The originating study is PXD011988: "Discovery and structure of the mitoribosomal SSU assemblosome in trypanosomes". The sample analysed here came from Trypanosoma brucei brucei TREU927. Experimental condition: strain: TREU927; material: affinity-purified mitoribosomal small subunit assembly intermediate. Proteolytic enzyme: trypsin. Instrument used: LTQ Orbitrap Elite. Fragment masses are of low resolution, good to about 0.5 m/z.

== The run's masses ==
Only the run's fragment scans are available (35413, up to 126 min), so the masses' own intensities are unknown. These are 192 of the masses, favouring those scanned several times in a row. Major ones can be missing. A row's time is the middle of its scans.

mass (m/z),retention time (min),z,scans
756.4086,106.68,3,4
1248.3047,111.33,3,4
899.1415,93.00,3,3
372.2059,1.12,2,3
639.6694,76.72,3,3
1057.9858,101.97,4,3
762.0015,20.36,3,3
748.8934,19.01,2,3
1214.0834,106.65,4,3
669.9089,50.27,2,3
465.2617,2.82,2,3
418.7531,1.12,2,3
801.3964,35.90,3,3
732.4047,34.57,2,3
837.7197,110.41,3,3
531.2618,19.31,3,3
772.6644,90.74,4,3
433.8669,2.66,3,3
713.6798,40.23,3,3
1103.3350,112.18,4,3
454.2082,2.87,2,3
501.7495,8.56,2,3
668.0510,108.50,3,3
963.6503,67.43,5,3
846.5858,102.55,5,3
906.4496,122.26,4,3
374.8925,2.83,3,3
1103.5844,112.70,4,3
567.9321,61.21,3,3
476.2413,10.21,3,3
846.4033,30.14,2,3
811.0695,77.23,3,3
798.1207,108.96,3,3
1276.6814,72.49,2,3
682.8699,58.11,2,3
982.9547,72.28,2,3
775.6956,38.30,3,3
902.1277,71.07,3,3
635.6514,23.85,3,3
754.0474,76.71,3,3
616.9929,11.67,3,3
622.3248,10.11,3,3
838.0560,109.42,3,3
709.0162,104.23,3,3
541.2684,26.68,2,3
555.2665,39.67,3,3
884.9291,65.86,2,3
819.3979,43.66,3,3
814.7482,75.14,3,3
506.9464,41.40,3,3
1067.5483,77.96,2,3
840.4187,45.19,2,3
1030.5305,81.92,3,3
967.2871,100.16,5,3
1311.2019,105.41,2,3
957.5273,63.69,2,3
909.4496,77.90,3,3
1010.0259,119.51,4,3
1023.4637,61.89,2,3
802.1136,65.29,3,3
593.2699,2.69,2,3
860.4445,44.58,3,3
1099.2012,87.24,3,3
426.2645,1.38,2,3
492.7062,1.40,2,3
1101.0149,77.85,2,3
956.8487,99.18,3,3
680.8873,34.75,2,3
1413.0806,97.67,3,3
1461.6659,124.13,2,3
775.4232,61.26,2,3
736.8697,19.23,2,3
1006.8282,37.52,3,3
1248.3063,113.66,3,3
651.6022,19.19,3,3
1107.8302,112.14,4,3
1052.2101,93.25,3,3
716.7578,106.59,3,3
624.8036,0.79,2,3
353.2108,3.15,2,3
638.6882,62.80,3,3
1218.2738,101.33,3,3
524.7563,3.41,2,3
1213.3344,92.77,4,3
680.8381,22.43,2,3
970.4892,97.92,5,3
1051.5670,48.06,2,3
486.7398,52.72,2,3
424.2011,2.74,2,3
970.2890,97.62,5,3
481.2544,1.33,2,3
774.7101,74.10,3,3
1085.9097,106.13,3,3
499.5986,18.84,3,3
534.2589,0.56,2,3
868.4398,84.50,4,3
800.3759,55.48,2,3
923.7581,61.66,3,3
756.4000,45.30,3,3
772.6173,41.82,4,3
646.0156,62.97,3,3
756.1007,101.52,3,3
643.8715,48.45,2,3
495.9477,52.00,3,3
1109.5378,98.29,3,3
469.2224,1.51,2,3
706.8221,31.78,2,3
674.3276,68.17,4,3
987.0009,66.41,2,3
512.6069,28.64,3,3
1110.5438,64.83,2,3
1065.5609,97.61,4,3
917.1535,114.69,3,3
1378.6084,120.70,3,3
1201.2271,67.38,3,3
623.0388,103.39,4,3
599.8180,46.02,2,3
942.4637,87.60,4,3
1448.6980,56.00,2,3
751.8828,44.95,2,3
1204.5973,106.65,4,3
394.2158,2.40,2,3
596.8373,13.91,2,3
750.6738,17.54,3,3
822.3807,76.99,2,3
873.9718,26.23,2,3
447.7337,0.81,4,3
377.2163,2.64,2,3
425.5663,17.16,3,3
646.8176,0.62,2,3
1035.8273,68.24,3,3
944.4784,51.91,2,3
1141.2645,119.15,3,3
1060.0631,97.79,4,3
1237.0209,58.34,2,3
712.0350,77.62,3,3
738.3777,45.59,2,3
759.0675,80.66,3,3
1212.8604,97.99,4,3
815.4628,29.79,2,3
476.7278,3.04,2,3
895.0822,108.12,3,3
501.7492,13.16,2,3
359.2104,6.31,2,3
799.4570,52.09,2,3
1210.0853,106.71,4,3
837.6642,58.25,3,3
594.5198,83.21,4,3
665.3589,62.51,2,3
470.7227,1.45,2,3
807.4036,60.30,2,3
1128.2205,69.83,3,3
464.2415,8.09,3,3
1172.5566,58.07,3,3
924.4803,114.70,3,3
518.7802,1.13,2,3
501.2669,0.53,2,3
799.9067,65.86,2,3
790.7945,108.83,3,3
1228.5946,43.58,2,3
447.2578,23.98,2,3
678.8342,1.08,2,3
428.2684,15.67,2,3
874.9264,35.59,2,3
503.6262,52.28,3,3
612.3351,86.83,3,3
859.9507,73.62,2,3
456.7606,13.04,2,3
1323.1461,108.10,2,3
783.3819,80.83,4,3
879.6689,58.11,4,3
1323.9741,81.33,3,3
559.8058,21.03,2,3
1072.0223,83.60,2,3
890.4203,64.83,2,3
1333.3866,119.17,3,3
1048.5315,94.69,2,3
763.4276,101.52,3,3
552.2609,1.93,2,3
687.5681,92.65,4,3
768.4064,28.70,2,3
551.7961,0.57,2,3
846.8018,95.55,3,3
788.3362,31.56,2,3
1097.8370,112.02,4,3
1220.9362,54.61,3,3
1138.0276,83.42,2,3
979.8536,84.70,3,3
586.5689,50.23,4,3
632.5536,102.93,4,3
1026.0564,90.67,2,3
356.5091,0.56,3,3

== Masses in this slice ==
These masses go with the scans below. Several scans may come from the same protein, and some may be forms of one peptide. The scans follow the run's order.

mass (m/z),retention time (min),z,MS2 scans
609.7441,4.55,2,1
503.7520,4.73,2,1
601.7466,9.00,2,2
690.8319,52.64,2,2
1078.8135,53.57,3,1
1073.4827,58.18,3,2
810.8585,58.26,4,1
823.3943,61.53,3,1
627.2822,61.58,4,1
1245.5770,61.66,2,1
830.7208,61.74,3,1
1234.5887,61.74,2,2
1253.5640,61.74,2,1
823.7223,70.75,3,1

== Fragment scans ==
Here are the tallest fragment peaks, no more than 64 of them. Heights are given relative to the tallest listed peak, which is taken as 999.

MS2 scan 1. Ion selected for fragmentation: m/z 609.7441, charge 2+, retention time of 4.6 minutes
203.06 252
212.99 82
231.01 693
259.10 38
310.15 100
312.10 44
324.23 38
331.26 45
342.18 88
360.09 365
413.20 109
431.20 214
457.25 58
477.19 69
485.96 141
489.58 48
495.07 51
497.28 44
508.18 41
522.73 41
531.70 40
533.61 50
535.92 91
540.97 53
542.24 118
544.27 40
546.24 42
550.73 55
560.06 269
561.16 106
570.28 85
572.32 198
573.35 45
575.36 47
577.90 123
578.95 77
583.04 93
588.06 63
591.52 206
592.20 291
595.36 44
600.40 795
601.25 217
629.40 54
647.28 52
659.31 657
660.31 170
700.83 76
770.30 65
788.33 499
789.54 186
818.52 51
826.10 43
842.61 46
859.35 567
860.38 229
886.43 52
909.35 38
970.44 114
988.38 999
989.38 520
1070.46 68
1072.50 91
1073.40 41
Peak labels: 310.15 y(2) +YK, 457.25 y(3) +M[Oxidation], 572.32 y(4) +D, 659.31 y(5) +S, 788.33 y(6) +E, 859.35 y(7) +A, 988.38 y(8) +E, 231.01 b(2) +TE, 360.09 b(3) +E, 431.20 b(4) +A, 560.06 b(5) +E, 647.28 b(6) +S, 909.35 b(8) +DM[Oxidation], 1072.50 b(9) +Y, 770.30 y(6)-H2O, 970.44 y(8)-H2O, 212.99 b(2)-H2O, 342.18 b(3)-H2O, 413.20 b(4)-H2O, 542.24 b(5)-H2O, 203.06 a(2), 600.40 precursor-H2O(2+), 561.16 b(5) 13C, 573.35 y(4) 13C, 660.31 y(5) 13C, 860.38 y(7) 13C, 989.38 y(8) 13C, 1073.40 b(9) 13C
Shortlist:
* TEEAESDM[Oxidation]YK (very high)
Source protein: Large ribosomal subunit protein uL4m (Tb11.02.3810, Q385G8)

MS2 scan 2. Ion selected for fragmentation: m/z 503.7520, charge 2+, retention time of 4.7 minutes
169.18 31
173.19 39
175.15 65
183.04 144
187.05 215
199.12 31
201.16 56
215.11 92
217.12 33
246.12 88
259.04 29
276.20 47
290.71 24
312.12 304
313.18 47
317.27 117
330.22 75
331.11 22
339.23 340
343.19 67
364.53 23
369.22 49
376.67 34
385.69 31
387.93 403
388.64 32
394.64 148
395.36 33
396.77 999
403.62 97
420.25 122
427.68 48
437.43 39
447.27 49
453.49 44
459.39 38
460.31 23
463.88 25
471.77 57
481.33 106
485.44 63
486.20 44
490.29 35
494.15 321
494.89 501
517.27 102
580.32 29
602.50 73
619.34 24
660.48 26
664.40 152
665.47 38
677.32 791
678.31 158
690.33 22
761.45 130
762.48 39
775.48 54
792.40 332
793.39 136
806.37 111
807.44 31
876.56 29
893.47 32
Peak labels: 175.15 y(1) +R, 246.12 y(2) +A, 317.27 y(3) +A, 517.27 y(5) +EA, 664.40 y(6) +M[Oxidation], 792.40 y(7) +Q, 396.77 y(7)(2+), 215.11 b(2) +TI, 343.19 b(3) +Q, 490.29 b(4) +M[Oxidation], 619.34 b(5) +E, 690.33 b(6) +A, 761.45 b(7) +A, 187.05 a(2), 387.93 y(4) or y(7)-H2O(2+), 494.89 precursor-H2O(2+), 665.47 y(6) 13C, 762.48 b(7) 13C, 793.39 y(7) 13C
Shortlist:
* TIQM[Oxidation]EAAAR (very high)
Source protein: Large ribosomal subunit protein uL4m (Tb11.02.3810, Q385G8)

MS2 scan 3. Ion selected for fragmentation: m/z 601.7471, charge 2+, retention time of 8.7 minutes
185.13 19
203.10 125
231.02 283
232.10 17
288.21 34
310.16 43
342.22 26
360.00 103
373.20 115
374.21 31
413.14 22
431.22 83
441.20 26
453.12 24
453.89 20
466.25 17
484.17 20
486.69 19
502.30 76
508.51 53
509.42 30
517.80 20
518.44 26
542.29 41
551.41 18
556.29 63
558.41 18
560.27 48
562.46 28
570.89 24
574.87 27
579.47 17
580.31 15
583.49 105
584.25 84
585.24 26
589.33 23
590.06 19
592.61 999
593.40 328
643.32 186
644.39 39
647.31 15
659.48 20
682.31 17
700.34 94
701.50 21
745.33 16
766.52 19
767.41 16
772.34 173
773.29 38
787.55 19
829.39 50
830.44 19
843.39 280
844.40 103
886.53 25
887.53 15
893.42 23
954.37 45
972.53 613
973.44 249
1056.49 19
Compared with scan 1, this peptide measures about 15.99 Da lighter. Shared peaks include that scan's b(2), b(3), b(4), b(5), b(6) and y(2). Shifted by that mass: scan 1's b(8) to 893.42, y(3) to 441.20, y(4) to 556.29, y(5) to 643.32, y(6) to 772.34.
Peak labels: 310.16 y(2) +YK, 441.20 y(3) +M, 556.29 y(4) +D, 643.32 y(5) +S, 772.34 y(6) +E, 843.39 y(7) +A, 972.53 y(8) +E, 231.02 b(2) +TE, 360.00 b(3) +E, 431.22 b(4) +A, 560.27 b(5) +E, 647.31 b(6) +S, 893.42 b(8) +DM, 954.37 y(8)-H2O, 342.22 b(3)-H2O, 542.29 b(5)-H2O, 203.10 a(2), 592.61 precursor-H2O(2+), 644.39 y(5) 13C, 773.29 y(6) 13C, 844.40 y(7) 13C, 973.44 y(8) 13C
Shortlist:
* TEEAESDMYK (very high)
Source protein: Large ribosomal subunit protein uL4m (Tb11.02.3810, Q385G8)

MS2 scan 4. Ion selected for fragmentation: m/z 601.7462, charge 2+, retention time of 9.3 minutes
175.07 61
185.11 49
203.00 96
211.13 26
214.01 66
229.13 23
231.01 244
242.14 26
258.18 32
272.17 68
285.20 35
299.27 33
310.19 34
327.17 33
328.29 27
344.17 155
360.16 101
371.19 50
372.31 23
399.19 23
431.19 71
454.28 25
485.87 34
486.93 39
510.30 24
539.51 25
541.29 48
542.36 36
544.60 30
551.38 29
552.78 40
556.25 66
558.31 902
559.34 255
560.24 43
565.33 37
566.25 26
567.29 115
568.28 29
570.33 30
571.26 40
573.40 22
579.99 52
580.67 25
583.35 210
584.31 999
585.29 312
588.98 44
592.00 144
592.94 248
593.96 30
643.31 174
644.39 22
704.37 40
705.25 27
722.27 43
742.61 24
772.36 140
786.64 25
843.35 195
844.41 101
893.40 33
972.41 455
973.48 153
The same precursor as scan 3. The peaks in common include scan 3's b(5), b(8), y(2), y(4), y(5), y(6), y(7) and y(8).
Peak labels: 310.19 y(2) +YK, 556.25 y(4) +DM, 643.31 y(5) +S, 772.36 y(6) +E, 843.35 y(7) +A, 972.41 y(8) +E, 231.01 b(2) +TE, 360.16 b(3) +E, 431.19 b(4) +A, 560.24 b(5) +E, 893.40 b(8) +SDM, 203.00 a(2), 592.94 precursor-H2O(2+), 644.39 y(5) 13C, 844.41 y(7) 13C, 973.48 y(8) 13C
Shortlist:
* TEEAESDMYK (very high)
Source protein: Large ribosomal subunit protein uL4m (Tb11.02.3810, Q385G8)

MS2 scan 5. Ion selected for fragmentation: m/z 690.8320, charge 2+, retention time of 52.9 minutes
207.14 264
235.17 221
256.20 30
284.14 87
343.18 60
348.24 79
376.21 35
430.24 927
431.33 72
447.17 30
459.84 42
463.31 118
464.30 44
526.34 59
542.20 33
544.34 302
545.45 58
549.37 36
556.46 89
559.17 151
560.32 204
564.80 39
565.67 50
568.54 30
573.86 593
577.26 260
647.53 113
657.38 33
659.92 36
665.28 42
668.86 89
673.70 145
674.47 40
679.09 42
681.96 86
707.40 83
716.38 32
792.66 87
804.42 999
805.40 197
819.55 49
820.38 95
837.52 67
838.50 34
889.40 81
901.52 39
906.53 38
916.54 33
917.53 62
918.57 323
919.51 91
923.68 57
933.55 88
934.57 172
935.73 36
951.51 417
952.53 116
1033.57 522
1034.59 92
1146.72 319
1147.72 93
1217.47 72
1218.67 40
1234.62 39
Peak labels: 430.24 y(3) +PWK, 544.34 y(4) +N, 707.40 y(5) +Y, 804.42 y(6) +P, 918.57 y(7) +N, 459.84 y(7)(2+), 1033.57 y(8) +D, 1146.72 y(9) +I, 573.86 y(9)(2+), 647.53 y(10)(2+) +F, 235.17 b(2) +SF, 348.24 b(3) +I, 463.31 b(4) +D, 577.26 b(5) +N, 837.52 b(7) +PY, 951.51 b(8) +N, 1234.62 b(10) +PW, 526.34 y(4)-H2O, 901.52 y(7)-NH3, 560.32 b(5)-NH3, 657.38 b(6)-NH3, 819.55 b(7)-H2O, 820.38 b(7)-NH3, 933.55 b(8)-H2O, 207.14 a(2), 549.37 a(5), 681.96 precursor-H2O(2+), 431.33 y(3) 13C, 464.30 b(4) 13C, 545.45 y(4) 13C, 805.40 y(6) 13C, 838.50 b(7) 13C, 919.51 y(7) 13C, 952.53 b(8) 13C, 1034.59 y(8) 13C, 1147.72 y(9) 13C
Shortlist:
* SFIDNPYNPWK (very high)
Source protein: Large ribosomal subunit protein uL4m (Tb11.02.3810, Q385G8)

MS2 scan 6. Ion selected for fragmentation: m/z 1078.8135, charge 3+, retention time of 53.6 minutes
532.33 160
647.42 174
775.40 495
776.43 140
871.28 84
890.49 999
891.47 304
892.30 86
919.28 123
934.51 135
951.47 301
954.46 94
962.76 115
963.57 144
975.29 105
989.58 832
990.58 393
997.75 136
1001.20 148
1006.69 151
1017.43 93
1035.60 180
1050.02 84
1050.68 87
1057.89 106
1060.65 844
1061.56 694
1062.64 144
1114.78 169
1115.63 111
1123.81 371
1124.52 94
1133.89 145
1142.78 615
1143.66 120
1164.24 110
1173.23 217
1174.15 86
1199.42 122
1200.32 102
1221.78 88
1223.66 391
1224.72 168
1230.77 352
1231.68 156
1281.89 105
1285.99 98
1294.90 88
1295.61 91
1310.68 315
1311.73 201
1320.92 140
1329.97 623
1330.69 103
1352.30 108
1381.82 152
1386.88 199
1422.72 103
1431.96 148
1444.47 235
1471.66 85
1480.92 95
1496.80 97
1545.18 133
Peak labels: 532.33 y(5), 647.42 y(6) +D, 775.40 y(8) +GA, 890.49 y(9) +D, 989.58 y(10) +V, 1060.65 y(11) +A, 1223.66 y(12) +Y, 1310.68 y(13) +S, 1381.82 y(14) +A, 1496.80 y(15) +D, 1142.78 y(21)(2+), 1329.97 y(24)(2+) +PYN, 1386.88 y(25)(2+) +N, 1444.47 y(26)(2+) +D, 951.47 b(8), 1006.69 b(17)(2+), 1123.81 b(19)(2+) +YA, 1173.23 b(20)(2+) +V, 1230.77 b(21)(2+) +D, 1294.90 b(23)(2+) +GA, 1352.30 b(24)(2+) +D, 1480.92 b(27)(2+) +GTV, 1164.24 b(20)-H2O(2+), 1221.78 b(21)-H2O(2+), 1471.66 b(27)-H2O(2+), 1001.20 y(19)(2+) or y(27)(3+), 776.43 y(8) 13C, 891.47 y(9) 13C, 990.58 y(10) 13C, 1061.56 y(11) 13C, 1224.72 y(12) 13C, 1311.73 y(13) 13C
Shortlist:
* SFIDNPYNPWKDNM[Oxidation]DASYAVDGADGTVQK (very high)
Source protein: Large ribosomal subunit protein uL4m (Tb11.02.3810, Q385G8)

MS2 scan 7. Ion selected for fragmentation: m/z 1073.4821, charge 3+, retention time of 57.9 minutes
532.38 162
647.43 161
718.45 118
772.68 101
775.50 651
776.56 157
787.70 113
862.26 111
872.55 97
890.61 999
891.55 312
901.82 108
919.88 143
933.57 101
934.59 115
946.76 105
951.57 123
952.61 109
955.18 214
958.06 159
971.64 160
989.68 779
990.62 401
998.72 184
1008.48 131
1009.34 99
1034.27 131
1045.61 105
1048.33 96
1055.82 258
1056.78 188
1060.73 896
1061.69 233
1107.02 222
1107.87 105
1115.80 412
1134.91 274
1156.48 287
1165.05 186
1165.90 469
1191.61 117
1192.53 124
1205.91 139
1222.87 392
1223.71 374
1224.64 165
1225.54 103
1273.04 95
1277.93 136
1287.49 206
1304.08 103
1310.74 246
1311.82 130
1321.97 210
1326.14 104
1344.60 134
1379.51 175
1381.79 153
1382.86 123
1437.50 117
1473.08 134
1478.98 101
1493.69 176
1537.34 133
Compared with scan 6, the neutral mass is about 15.99 Da lighter. Recurring here: scan 6's y(6), y(8), y(9), y(10), y(11), y(12), y(13) and y(14). Moved by the same mass, divided by the ion's charge: that scan's b(17)(2+) to 998.72, b(19)(2+) to 1115.80, b(21)(2+) to 1222.87, b(27)(2+) to 1473.08, y(21)(2+) to 1134.91.
Peak labels: 532.38 y(5), 647.43 y(6) +D, 718.45 y(7) +A, 775.50 y(8) +G, 890.61 y(9) +D, 989.68 y(10) +V, 1060.73 y(11) +A, 1223.71 y(12) +Y, 1310.74 y(13) +S, 1381.79 y(14) +A, 1134.91 y(21)(2+), 1191.61 y(22)(2+) +N, 1321.97 y(24)(2+) +PY, 951.57 b(8), 862.26 b(14)(2+), 955.18 b(16)(2+) +DA, 998.72 b(17)(2+) +S, 1115.80 b(19)(2+) +YA, 1222.87 b(21)(2+) +VD, 1473.08 b(27)(2+), 872.55 y(9)-H2O, 971.64 y(10)-H2O, 933.57 b(8)-H2O, 776.56 y(8) 13C, 891.55 y(9) 13C, 990.62 y(10) 13C, 1061.69 y(11) 13C, 1224.64 y(12) 13C, 1311.82 y(13) 13C, 1382.86 y(14) 13C
Shortlist:
* SFIDNPYNPWKDNMDASYAVDGADGTVQK (very high)
Source protein: Large ribosomal subunit protein uL4m (Tb11.02.3810, Q385G8)

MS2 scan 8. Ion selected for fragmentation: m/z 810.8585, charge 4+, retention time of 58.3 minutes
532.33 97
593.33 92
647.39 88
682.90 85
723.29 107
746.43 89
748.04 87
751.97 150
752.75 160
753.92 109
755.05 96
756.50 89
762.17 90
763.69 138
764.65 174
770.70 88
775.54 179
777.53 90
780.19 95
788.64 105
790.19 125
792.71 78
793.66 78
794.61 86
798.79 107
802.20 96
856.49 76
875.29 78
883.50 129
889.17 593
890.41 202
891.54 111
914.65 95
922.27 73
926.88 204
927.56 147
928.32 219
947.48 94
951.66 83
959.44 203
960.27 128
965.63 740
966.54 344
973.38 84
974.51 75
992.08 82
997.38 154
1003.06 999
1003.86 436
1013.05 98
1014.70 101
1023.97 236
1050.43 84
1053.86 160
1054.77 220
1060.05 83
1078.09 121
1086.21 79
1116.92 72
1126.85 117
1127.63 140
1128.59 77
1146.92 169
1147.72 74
Relative to scan 7, this peptide measures about 21.98 Da heavier. Recurring here: that scan's y(5), y(6) and y(8).
Peak labels: 532.33 y(5), 647.39 y(6) +D, 775.54 y(8) +GA, 856.49 y(23)(3+), 889.17 y(24)(3+) +P, 1003.06 y(27)(3+) +IDN
Shortlist:
* SFIDNPYNPWKDNMDASYAVDGADGTVQK and a sodium ion in place of a proton (+21.982 Da), position not fixed by the fragments (high)
Source protein: Large ribosomal subunit protein uL4m (Tb11.02.3810, Q385G8)

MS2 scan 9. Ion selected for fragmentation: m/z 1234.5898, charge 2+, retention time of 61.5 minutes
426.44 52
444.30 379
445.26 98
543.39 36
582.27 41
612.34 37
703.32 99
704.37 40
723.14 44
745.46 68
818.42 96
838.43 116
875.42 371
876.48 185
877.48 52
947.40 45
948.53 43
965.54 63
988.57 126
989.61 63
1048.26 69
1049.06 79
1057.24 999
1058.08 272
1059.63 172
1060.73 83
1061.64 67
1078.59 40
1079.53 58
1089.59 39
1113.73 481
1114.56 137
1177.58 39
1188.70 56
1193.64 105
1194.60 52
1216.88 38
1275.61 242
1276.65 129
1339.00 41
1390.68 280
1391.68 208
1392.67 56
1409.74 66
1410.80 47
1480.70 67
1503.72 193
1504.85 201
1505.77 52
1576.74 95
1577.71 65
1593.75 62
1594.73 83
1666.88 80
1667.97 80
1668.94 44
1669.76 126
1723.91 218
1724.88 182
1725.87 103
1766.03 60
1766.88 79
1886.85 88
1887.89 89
Peak labels: 444.30 y(4), 543.39 y(5) +V, 703.32 y(6) +C[Carbamidomethyl], 818.42 y(7) +D, 875.42 y(8) +G, 988.57 y(9) +L, 1059.63 y(10) +A, 1188.70 y(11) +E, 1275.61 y(12) +S, 1390.68 y(13) +D, 1503.72 y(14) +L, 1666.88 y(15) +Y, 1723.91 y(16) +G, 1886.85 y(17) +Y, 1057.24 y(19)(2+) +PE, 1113.73 y(20)(2+) +L, 1177.58 y(21)(2+) +Q, 582.27 b(5), 745.46 b(6) +Y, 965.54 b(8) +GY, 1078.59 b(9) +L, 1193.64 b(10) +D, 1409.74 b(12) +SE, 1480.70 b(13) +A, 1593.75 b(14) +L, 947.40 b(8)-H2O, 1576.74 b(14)-NH3, 445.26 y(4) 13C, 704.37 y(6) 13C, 876.48 y(8) 13C, 989.61 y(9) 13C, 1060.73 y(10) 13C, 1194.60 b(10) 13C, 1276.65 y(12) 13C, 1410.80 b(12) 13C, 1504.85 y(14) 13C, 1577.71 b(14)-NH3 13C, 1667.97 y(15) 13C, 1724.88 y(16) 13C, 1887.89 y(17) 13C
Shortlist:
* NQLPEYGYLDSEALGDC[Carbamidomethyl]VPSLK (very high)
Source protein: Large ribosomal subunit protein uL4m (Tb11.02.3810, Q385G8)

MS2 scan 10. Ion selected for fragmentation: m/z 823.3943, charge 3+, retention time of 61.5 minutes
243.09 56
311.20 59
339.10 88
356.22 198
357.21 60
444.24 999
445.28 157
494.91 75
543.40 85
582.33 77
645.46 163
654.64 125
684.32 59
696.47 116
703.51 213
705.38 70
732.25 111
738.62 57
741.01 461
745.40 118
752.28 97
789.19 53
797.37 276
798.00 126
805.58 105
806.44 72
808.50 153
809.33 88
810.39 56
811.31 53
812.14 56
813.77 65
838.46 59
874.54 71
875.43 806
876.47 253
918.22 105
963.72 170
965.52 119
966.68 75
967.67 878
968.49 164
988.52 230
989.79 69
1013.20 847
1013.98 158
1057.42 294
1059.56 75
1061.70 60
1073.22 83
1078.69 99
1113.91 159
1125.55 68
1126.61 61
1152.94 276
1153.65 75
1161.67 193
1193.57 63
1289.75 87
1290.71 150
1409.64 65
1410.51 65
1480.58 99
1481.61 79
The same neutral mass as scan 9, at another charge and at about the same time. The peaks in common include scan 9's y(4), y(5), y(6), y(8), y(9), y(10), y(19)(2+) and y(20)(2+).
Peak labels: 444.24 y(4), 543.40 y(5) +V, 703.51 y(6) +C[Carbamidomethyl], 875.43 y(8) +GD, 988.52 y(9) +L, 494.91 y(9)(2+), 1059.56 y(10) +A, 752.28 y(14)(2+), 1057.42 y(19)(2+), 1113.91 y(20)(2+) +L, 243.09 b(2) +NQ, 356.22 b(3) +L, 582.33 b(5) +PE, 745.40 b(6) +Y, 965.52 b(8) +GY, 1078.69 b(9) +L, 1193.57 b(10) +D, 1409.64 b(12) +SE, 705.38 b(12)(2+), 1480.58 b(13) +A, 741.01 b(13)(2+), 797.37 b(14)(2+) +L, 963.72 b(17)(2+) +GDC[Carbamidomethyl], 1013.20 b(18)(2+) +V, 1161.67 b(21)(2+) +PSL, 339.10 b(3)-NH3, 874.54 b(16)-H2O(2+), 357.21 b(3) 13C, 445.28 y(4) 13C, 876.47 y(8) 13C, 966.68 b(8) 13C, 1410.51 b(12) 13C, 1481.61 b(13) 13C
Shortlist:
* NQLPEYGYLDSEALGDC[Carbamidomethyl]VPSLK (very high)
Source protein: Large ribosomal subunit protein uL4m (Tb11.02.3810, Q385G8)

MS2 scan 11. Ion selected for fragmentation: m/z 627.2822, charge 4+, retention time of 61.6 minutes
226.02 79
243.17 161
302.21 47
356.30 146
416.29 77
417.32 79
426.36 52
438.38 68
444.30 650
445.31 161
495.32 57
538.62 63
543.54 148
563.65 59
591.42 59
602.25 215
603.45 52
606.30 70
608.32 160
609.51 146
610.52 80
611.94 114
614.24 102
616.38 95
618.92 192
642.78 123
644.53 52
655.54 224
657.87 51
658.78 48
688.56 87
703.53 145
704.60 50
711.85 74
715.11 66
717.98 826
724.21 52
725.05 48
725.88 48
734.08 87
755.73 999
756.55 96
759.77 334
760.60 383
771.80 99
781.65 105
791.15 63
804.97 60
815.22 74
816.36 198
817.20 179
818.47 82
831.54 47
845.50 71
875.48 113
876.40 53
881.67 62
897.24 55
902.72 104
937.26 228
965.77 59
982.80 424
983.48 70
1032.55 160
Peak labels: 444.30 y(4), 543.54 y(5) +V, 703.53 y(6) +C[Carbamidomethyl], 818.47 y(7) +D, 875.48 y(8) +G, 438.38 y(8)(2+), 771.80 y(14)(2+), 881.67 y(16)(2+) +GY, 243.17 b(2) +NQ, 356.30 b(3) +L, 616.38 b(10)(2+), 759.77 b(13)(2+) +SEA, 816.36 b(14)(2+) +L, 902.72 b(16)(2+) +GD, 982.80 b(17)(2+) +C[Carbamidomethyl], 426.36 y(4)-H2O, 445.31 y(4) 13C, 704.60 y(6) 13C, 876.40 y(8) 13C
Shortlist:
* NQLPEYGYLDSEALGDC[Carbamidomethyl]VPSLK with a calcium ion in place of two protons (+37.947 Da) (unlocalised) (low)
Source protein: Large ribosomal subunit protein uL4m (Tb11.02.3810, Q385G8), if the peptide is right

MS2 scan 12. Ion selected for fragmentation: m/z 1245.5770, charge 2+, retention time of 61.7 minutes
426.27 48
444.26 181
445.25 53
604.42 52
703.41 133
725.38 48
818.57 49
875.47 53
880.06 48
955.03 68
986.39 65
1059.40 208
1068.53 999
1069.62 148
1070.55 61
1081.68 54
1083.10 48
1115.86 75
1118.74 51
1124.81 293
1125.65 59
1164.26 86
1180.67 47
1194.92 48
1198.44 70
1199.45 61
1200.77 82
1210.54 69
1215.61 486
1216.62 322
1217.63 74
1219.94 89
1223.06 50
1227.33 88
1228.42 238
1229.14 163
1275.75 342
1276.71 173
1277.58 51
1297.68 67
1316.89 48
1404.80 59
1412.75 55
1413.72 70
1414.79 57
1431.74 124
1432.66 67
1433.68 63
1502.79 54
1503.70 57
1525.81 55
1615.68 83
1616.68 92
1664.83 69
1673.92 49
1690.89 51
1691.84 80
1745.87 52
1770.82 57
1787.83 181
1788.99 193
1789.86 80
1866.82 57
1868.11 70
Relative to scan 9, this peptide measures about 21.97 Da heavier. The peaks in common include that scan's y(4), y(6), y(7), y(8), y(10) and y(12). Shifted by that mass: that scan's b(10) to 1215.61, b(12) to 1431.74, b(13) to 1502.79, b(14) to 1615.68, y(13) to 1412.75.
Peak labels: 444.26 y(4), 703.41 y(6) +C[Carbamidomethyl]V, 818.57 y(7) +D, 875.47 y(8) +G, 1059.40 y(10) +AL, 1275.75 y(12) +SE, 1412.75 y(13) +D[Cation:Na], 1525.81 y(14) +L, 1745.87 y(16) +GY, 955.03 y(17)(2+) +Y, 1124.81 y(20)(2+) +LPE, 1215.61 b(10), 1431.74 b(12) +SE, 1502.79 b(13) +A, 1615.68 b(14) +L, 1787.83 b(16) +GD, 426.27 y(4)-H2O, 1198.44 b(10)-NH3, 1413.72 b(12)-H2O, 1770.82 b(16)-NH3, 445.25 y(4) 13C, 1199.45 b(10)-NH3 13C, 1216.62 b(10) 13C, 1276.71 y(12) 13C, 1414.79 b(12)-H2O 13C, 1432.66 b(12) 13C, 1503.70 b(13) 13C, 1616.68 b(14) 13C, 1788.99 b(16) 13C
Shortlist:
* NQLPEYGYLDSEALGDC[Carbamidomethyl]VPSLK + a sodium ion in place of a proton (+21.982 Da) (site open) (high)
Source protein: Large ribosomal subunit protein uL4m (Tb11.02.3810, Q385G8)

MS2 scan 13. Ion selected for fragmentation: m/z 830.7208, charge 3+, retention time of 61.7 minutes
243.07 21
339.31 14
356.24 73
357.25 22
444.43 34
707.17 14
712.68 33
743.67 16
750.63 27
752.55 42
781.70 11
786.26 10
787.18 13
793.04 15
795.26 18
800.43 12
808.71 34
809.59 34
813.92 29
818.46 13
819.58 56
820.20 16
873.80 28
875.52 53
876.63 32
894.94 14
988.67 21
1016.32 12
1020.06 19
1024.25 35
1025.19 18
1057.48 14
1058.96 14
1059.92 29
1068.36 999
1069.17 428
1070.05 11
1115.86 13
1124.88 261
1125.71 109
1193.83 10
Peak labels: none
Shortlist: no reliable match

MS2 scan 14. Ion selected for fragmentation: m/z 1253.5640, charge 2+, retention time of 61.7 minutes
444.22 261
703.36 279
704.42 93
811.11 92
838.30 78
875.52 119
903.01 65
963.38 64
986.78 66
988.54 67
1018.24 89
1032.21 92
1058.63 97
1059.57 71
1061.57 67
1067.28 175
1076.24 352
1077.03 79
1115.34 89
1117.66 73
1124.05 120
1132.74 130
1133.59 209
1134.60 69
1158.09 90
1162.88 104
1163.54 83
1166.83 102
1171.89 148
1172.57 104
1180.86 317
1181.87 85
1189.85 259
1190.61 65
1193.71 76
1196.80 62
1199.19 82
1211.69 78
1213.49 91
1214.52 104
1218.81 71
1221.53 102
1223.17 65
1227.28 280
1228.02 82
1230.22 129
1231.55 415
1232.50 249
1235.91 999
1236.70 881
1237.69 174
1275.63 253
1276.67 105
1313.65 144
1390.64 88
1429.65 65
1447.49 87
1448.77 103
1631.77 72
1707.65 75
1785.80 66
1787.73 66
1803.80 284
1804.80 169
Peak labels: 444.22 y(4), 703.36 y(6) +C[Carbamidomethyl]V, 875.52 y(8) +GD, 988.54 y(9) +L, 1059.57 y(10) +A, 1275.63 y(12) +SE, 1076.24 y(19)(2+), 1132.74 y(20)(2+) +L, 1196.80 y(21)(2+) +Q, 1231.55 b(10), 1447.49 b(12) +SE, 1631.77 b(14) +AL, 1803.80 b(16) +GD, 1061.57 b(9)-NH3, 1213.49 b(10)-H2O, 1214.52 b(10)-NH3, 1429.65 b(12)-H2O, 1785.80 b(16)-H2O, 704.42 y(6) 13C, 1232.50 b(10) 13C, 1276.67 y(12) 13C, 1804.80 b(16) 13C
Shortlist:
* NQLPEYGYLDSEALGDC[Carbamidomethyl]VPSLK and a potassium ion in place of a proton (+37.956 Da), position not fixed by the fragments (low)
Source protein: Large ribosomal subunit protein uL4m (Tb11.02.3810, Q385G8), if the peptide is right

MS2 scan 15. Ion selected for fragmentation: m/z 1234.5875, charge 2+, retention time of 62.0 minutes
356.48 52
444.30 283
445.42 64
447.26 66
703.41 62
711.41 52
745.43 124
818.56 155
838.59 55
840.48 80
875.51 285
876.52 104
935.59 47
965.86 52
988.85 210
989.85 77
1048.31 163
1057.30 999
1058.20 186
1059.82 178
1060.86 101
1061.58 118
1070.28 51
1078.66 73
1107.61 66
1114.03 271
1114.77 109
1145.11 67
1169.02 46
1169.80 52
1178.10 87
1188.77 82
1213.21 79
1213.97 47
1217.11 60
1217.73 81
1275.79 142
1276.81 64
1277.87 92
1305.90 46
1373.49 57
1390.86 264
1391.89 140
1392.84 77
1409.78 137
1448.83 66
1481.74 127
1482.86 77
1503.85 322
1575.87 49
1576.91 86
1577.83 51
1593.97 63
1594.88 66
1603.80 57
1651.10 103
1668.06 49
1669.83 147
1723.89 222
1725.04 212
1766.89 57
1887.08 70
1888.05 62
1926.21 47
The same neutral mass as scan 10, at another charge and at about the same time. The peaks in common include that scan's b(12), y(4), y(6), y(8), y(9), y(10), y(19)(2+) and y(20)(2+).
Peak labels: 444.30 y(4), 703.41 y(6) +C[Carbamidomethyl]V, 818.56 y(7) +D, 875.51 y(8) +G, 988.85 y(9) +L, 1059.82 y(10) +A, 1188.77 y(11) +E, 1275.79 y(12) +S, 1390.86 y(13) +D, 1503.85 y(14) +L, 1723.89 y(16) +GY, 1887.08 y(17) +Y, 1057.30 y(19)(2+) +PE, 1114.03 y(20)(2+) +L, 356.48 b(3) +NQL, 745.43 b(6) +PEY, 1078.66 b(9) +GYL, 1409.78 b(12) +DSE, 1593.97 b(14) +AL, 1651.10 b(15) +G, 1926.21 b(17) +DC[Carbamidomethyl], 1048.31 y(19)-H2O(2+), 1061.58 b(9)-NH3, 1575.87 b(14)-H2O, 1576.91 b(14)-NH3, 445.42 y(4) 13C, 876.52 y(8) 13C, 989.85 y(9) 13C, 1060.86 y(10) 13C, 1276.81 y(12) 13C, 1391.89 y(13) 13C, 1577.83 b(14)-NH3 13C, 1594.88 b(14) 13C, 1725.04 y(16) 13C, 1888.05 y(17) 13C
Shortlist:
* NQLPEYGYLDSEALGDC[Carbamidomethyl]VPSLK (very high)
Source protein: Large ribosomal subunit protein uL4m (Tb11.02.3810, Q385G8)

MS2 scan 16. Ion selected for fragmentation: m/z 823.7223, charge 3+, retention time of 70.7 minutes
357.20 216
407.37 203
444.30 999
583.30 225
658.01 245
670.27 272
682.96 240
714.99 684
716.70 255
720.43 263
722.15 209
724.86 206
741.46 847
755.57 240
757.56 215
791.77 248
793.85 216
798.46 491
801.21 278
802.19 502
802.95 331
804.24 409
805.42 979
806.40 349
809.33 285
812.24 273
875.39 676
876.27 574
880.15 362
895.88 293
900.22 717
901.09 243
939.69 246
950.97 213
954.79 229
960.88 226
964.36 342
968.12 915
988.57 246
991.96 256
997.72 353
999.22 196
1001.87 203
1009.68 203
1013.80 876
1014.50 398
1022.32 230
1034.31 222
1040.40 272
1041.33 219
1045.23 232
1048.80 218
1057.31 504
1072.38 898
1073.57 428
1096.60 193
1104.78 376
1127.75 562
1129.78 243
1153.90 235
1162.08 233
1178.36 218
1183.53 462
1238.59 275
Compared with scan 9, this peptide measures about 0.98 Da heavier. Recurring here: scan 9's y(4), y(8), y(9) and y(19)(2+).
Peak labels: 444.30 y(4), 875.39 y(8), 988.57 y(9) +L, 1057.31 y(19)(2+), 357.20 b(3) +N[Deamidated]QL, 583.30 b(5) +PE, 741.46 b(13)(2+), 964.36 b(17)(2+), 1013.80 b(18)(2+) +V, 1162.08 b(21)(2+) +PSL, 1096.60 b(20)-H2O(2+)
Shortlist:
* N[Deamidated]QLPEYGYLDSEALGDC[Carbamidomethyl]VPSLK (low)
* NQ[Deamidated]LPEYGYLDSEALGDC[Carbamidomethyl]VPSLK (very low)
Localization is not certain.
Source protein: Large ribosomal subunit protein uL4m (Tb11.02.3810, Q385G8)

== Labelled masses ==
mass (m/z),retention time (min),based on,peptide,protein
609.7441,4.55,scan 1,TEEAESDM[Oxidation]YK,Large ribosomal subunit protein uL4m (Q385G8)
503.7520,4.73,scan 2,TIQM[Oxidation]EAAAR,Large ribosomal subunit protein uL4m (Q385G8)
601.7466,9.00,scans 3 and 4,TEEAESDMYK,Large ribosomal subunit protein uL4m (Q385G8)
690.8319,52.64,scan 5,SFIDNPYNPWK,Large ribosomal subunit protein uL4m (Q385G8)
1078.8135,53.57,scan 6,SFIDNPYNPWKDNM[Oxidation]DASYAVDGADGTVQK,Large ribosomal subunit protein uL4m (Q385G8)
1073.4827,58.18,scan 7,SFIDNPYNPWKDNMDASYAVDGADGTVQK,Large ribosomal subunit protein uL4m (Q385G8)
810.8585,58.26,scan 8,SFIDNPYNPWKDNMDASYAVDGADGTVQK with a sodium ion in place of a proton (+21.982 Da) (unlocalised),Large ribosomal subunit protein uL4m (Q385G8)
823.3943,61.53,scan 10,NQLPEYGYLDSEALGDC[Carbamidomethyl]VPSLK,Large ribosomal subunit protein uL4m (Q385G8)
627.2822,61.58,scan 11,NQLPEYGYLDSEALGDC[Carbamidomethyl]VPSLK + a calcium ion in place of two protons (+37.947 Da) (site open) (only a guess),"Large ribosomal subunit protein uL4m (Q385G8), if the peptide is right"
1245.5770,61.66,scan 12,"NQLPEYGYLDSEALGDC[Carbamidomethyl]VPSLK plus a sodium ion in place of a proton (+21.982 Da), site not determined",Large ribosomal subunit protein uL4m (Q385G8)
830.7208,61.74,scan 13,unknown,-
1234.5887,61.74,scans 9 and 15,NQLPEYGYLDSEALGDC[Carbamidomethyl]VPSLK,Large ribosomal subunit protein uL4m (Q385G8)
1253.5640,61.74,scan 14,NQLPEYGYLDSEALGDC[Carbamidomethyl]VPSLK + a potassium ion in place of a proton (+37.956 Da) (site open) (only a guess),"Large ribosomal subunit protein uL4m (Q385G8), if the peptide is right"
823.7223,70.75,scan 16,N[Deamidated]QLPEYGYLDSEALGDC[Carbamidomethyl]VPSLK (site uncertain),Large ribosomal subunit protein uL4m (Q385G8)

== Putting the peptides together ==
- Scans 1, 2, 3, 4, 5, 6, 7, 8, 9, 10, 12, 15 and 16: 5 peptides of Large ribosomal subunit protein uL4m (Tb11.02.3810, Q385G8). These scans cover residues 269-338 of its 351 residues. Scans 11 and 14 may belong here too.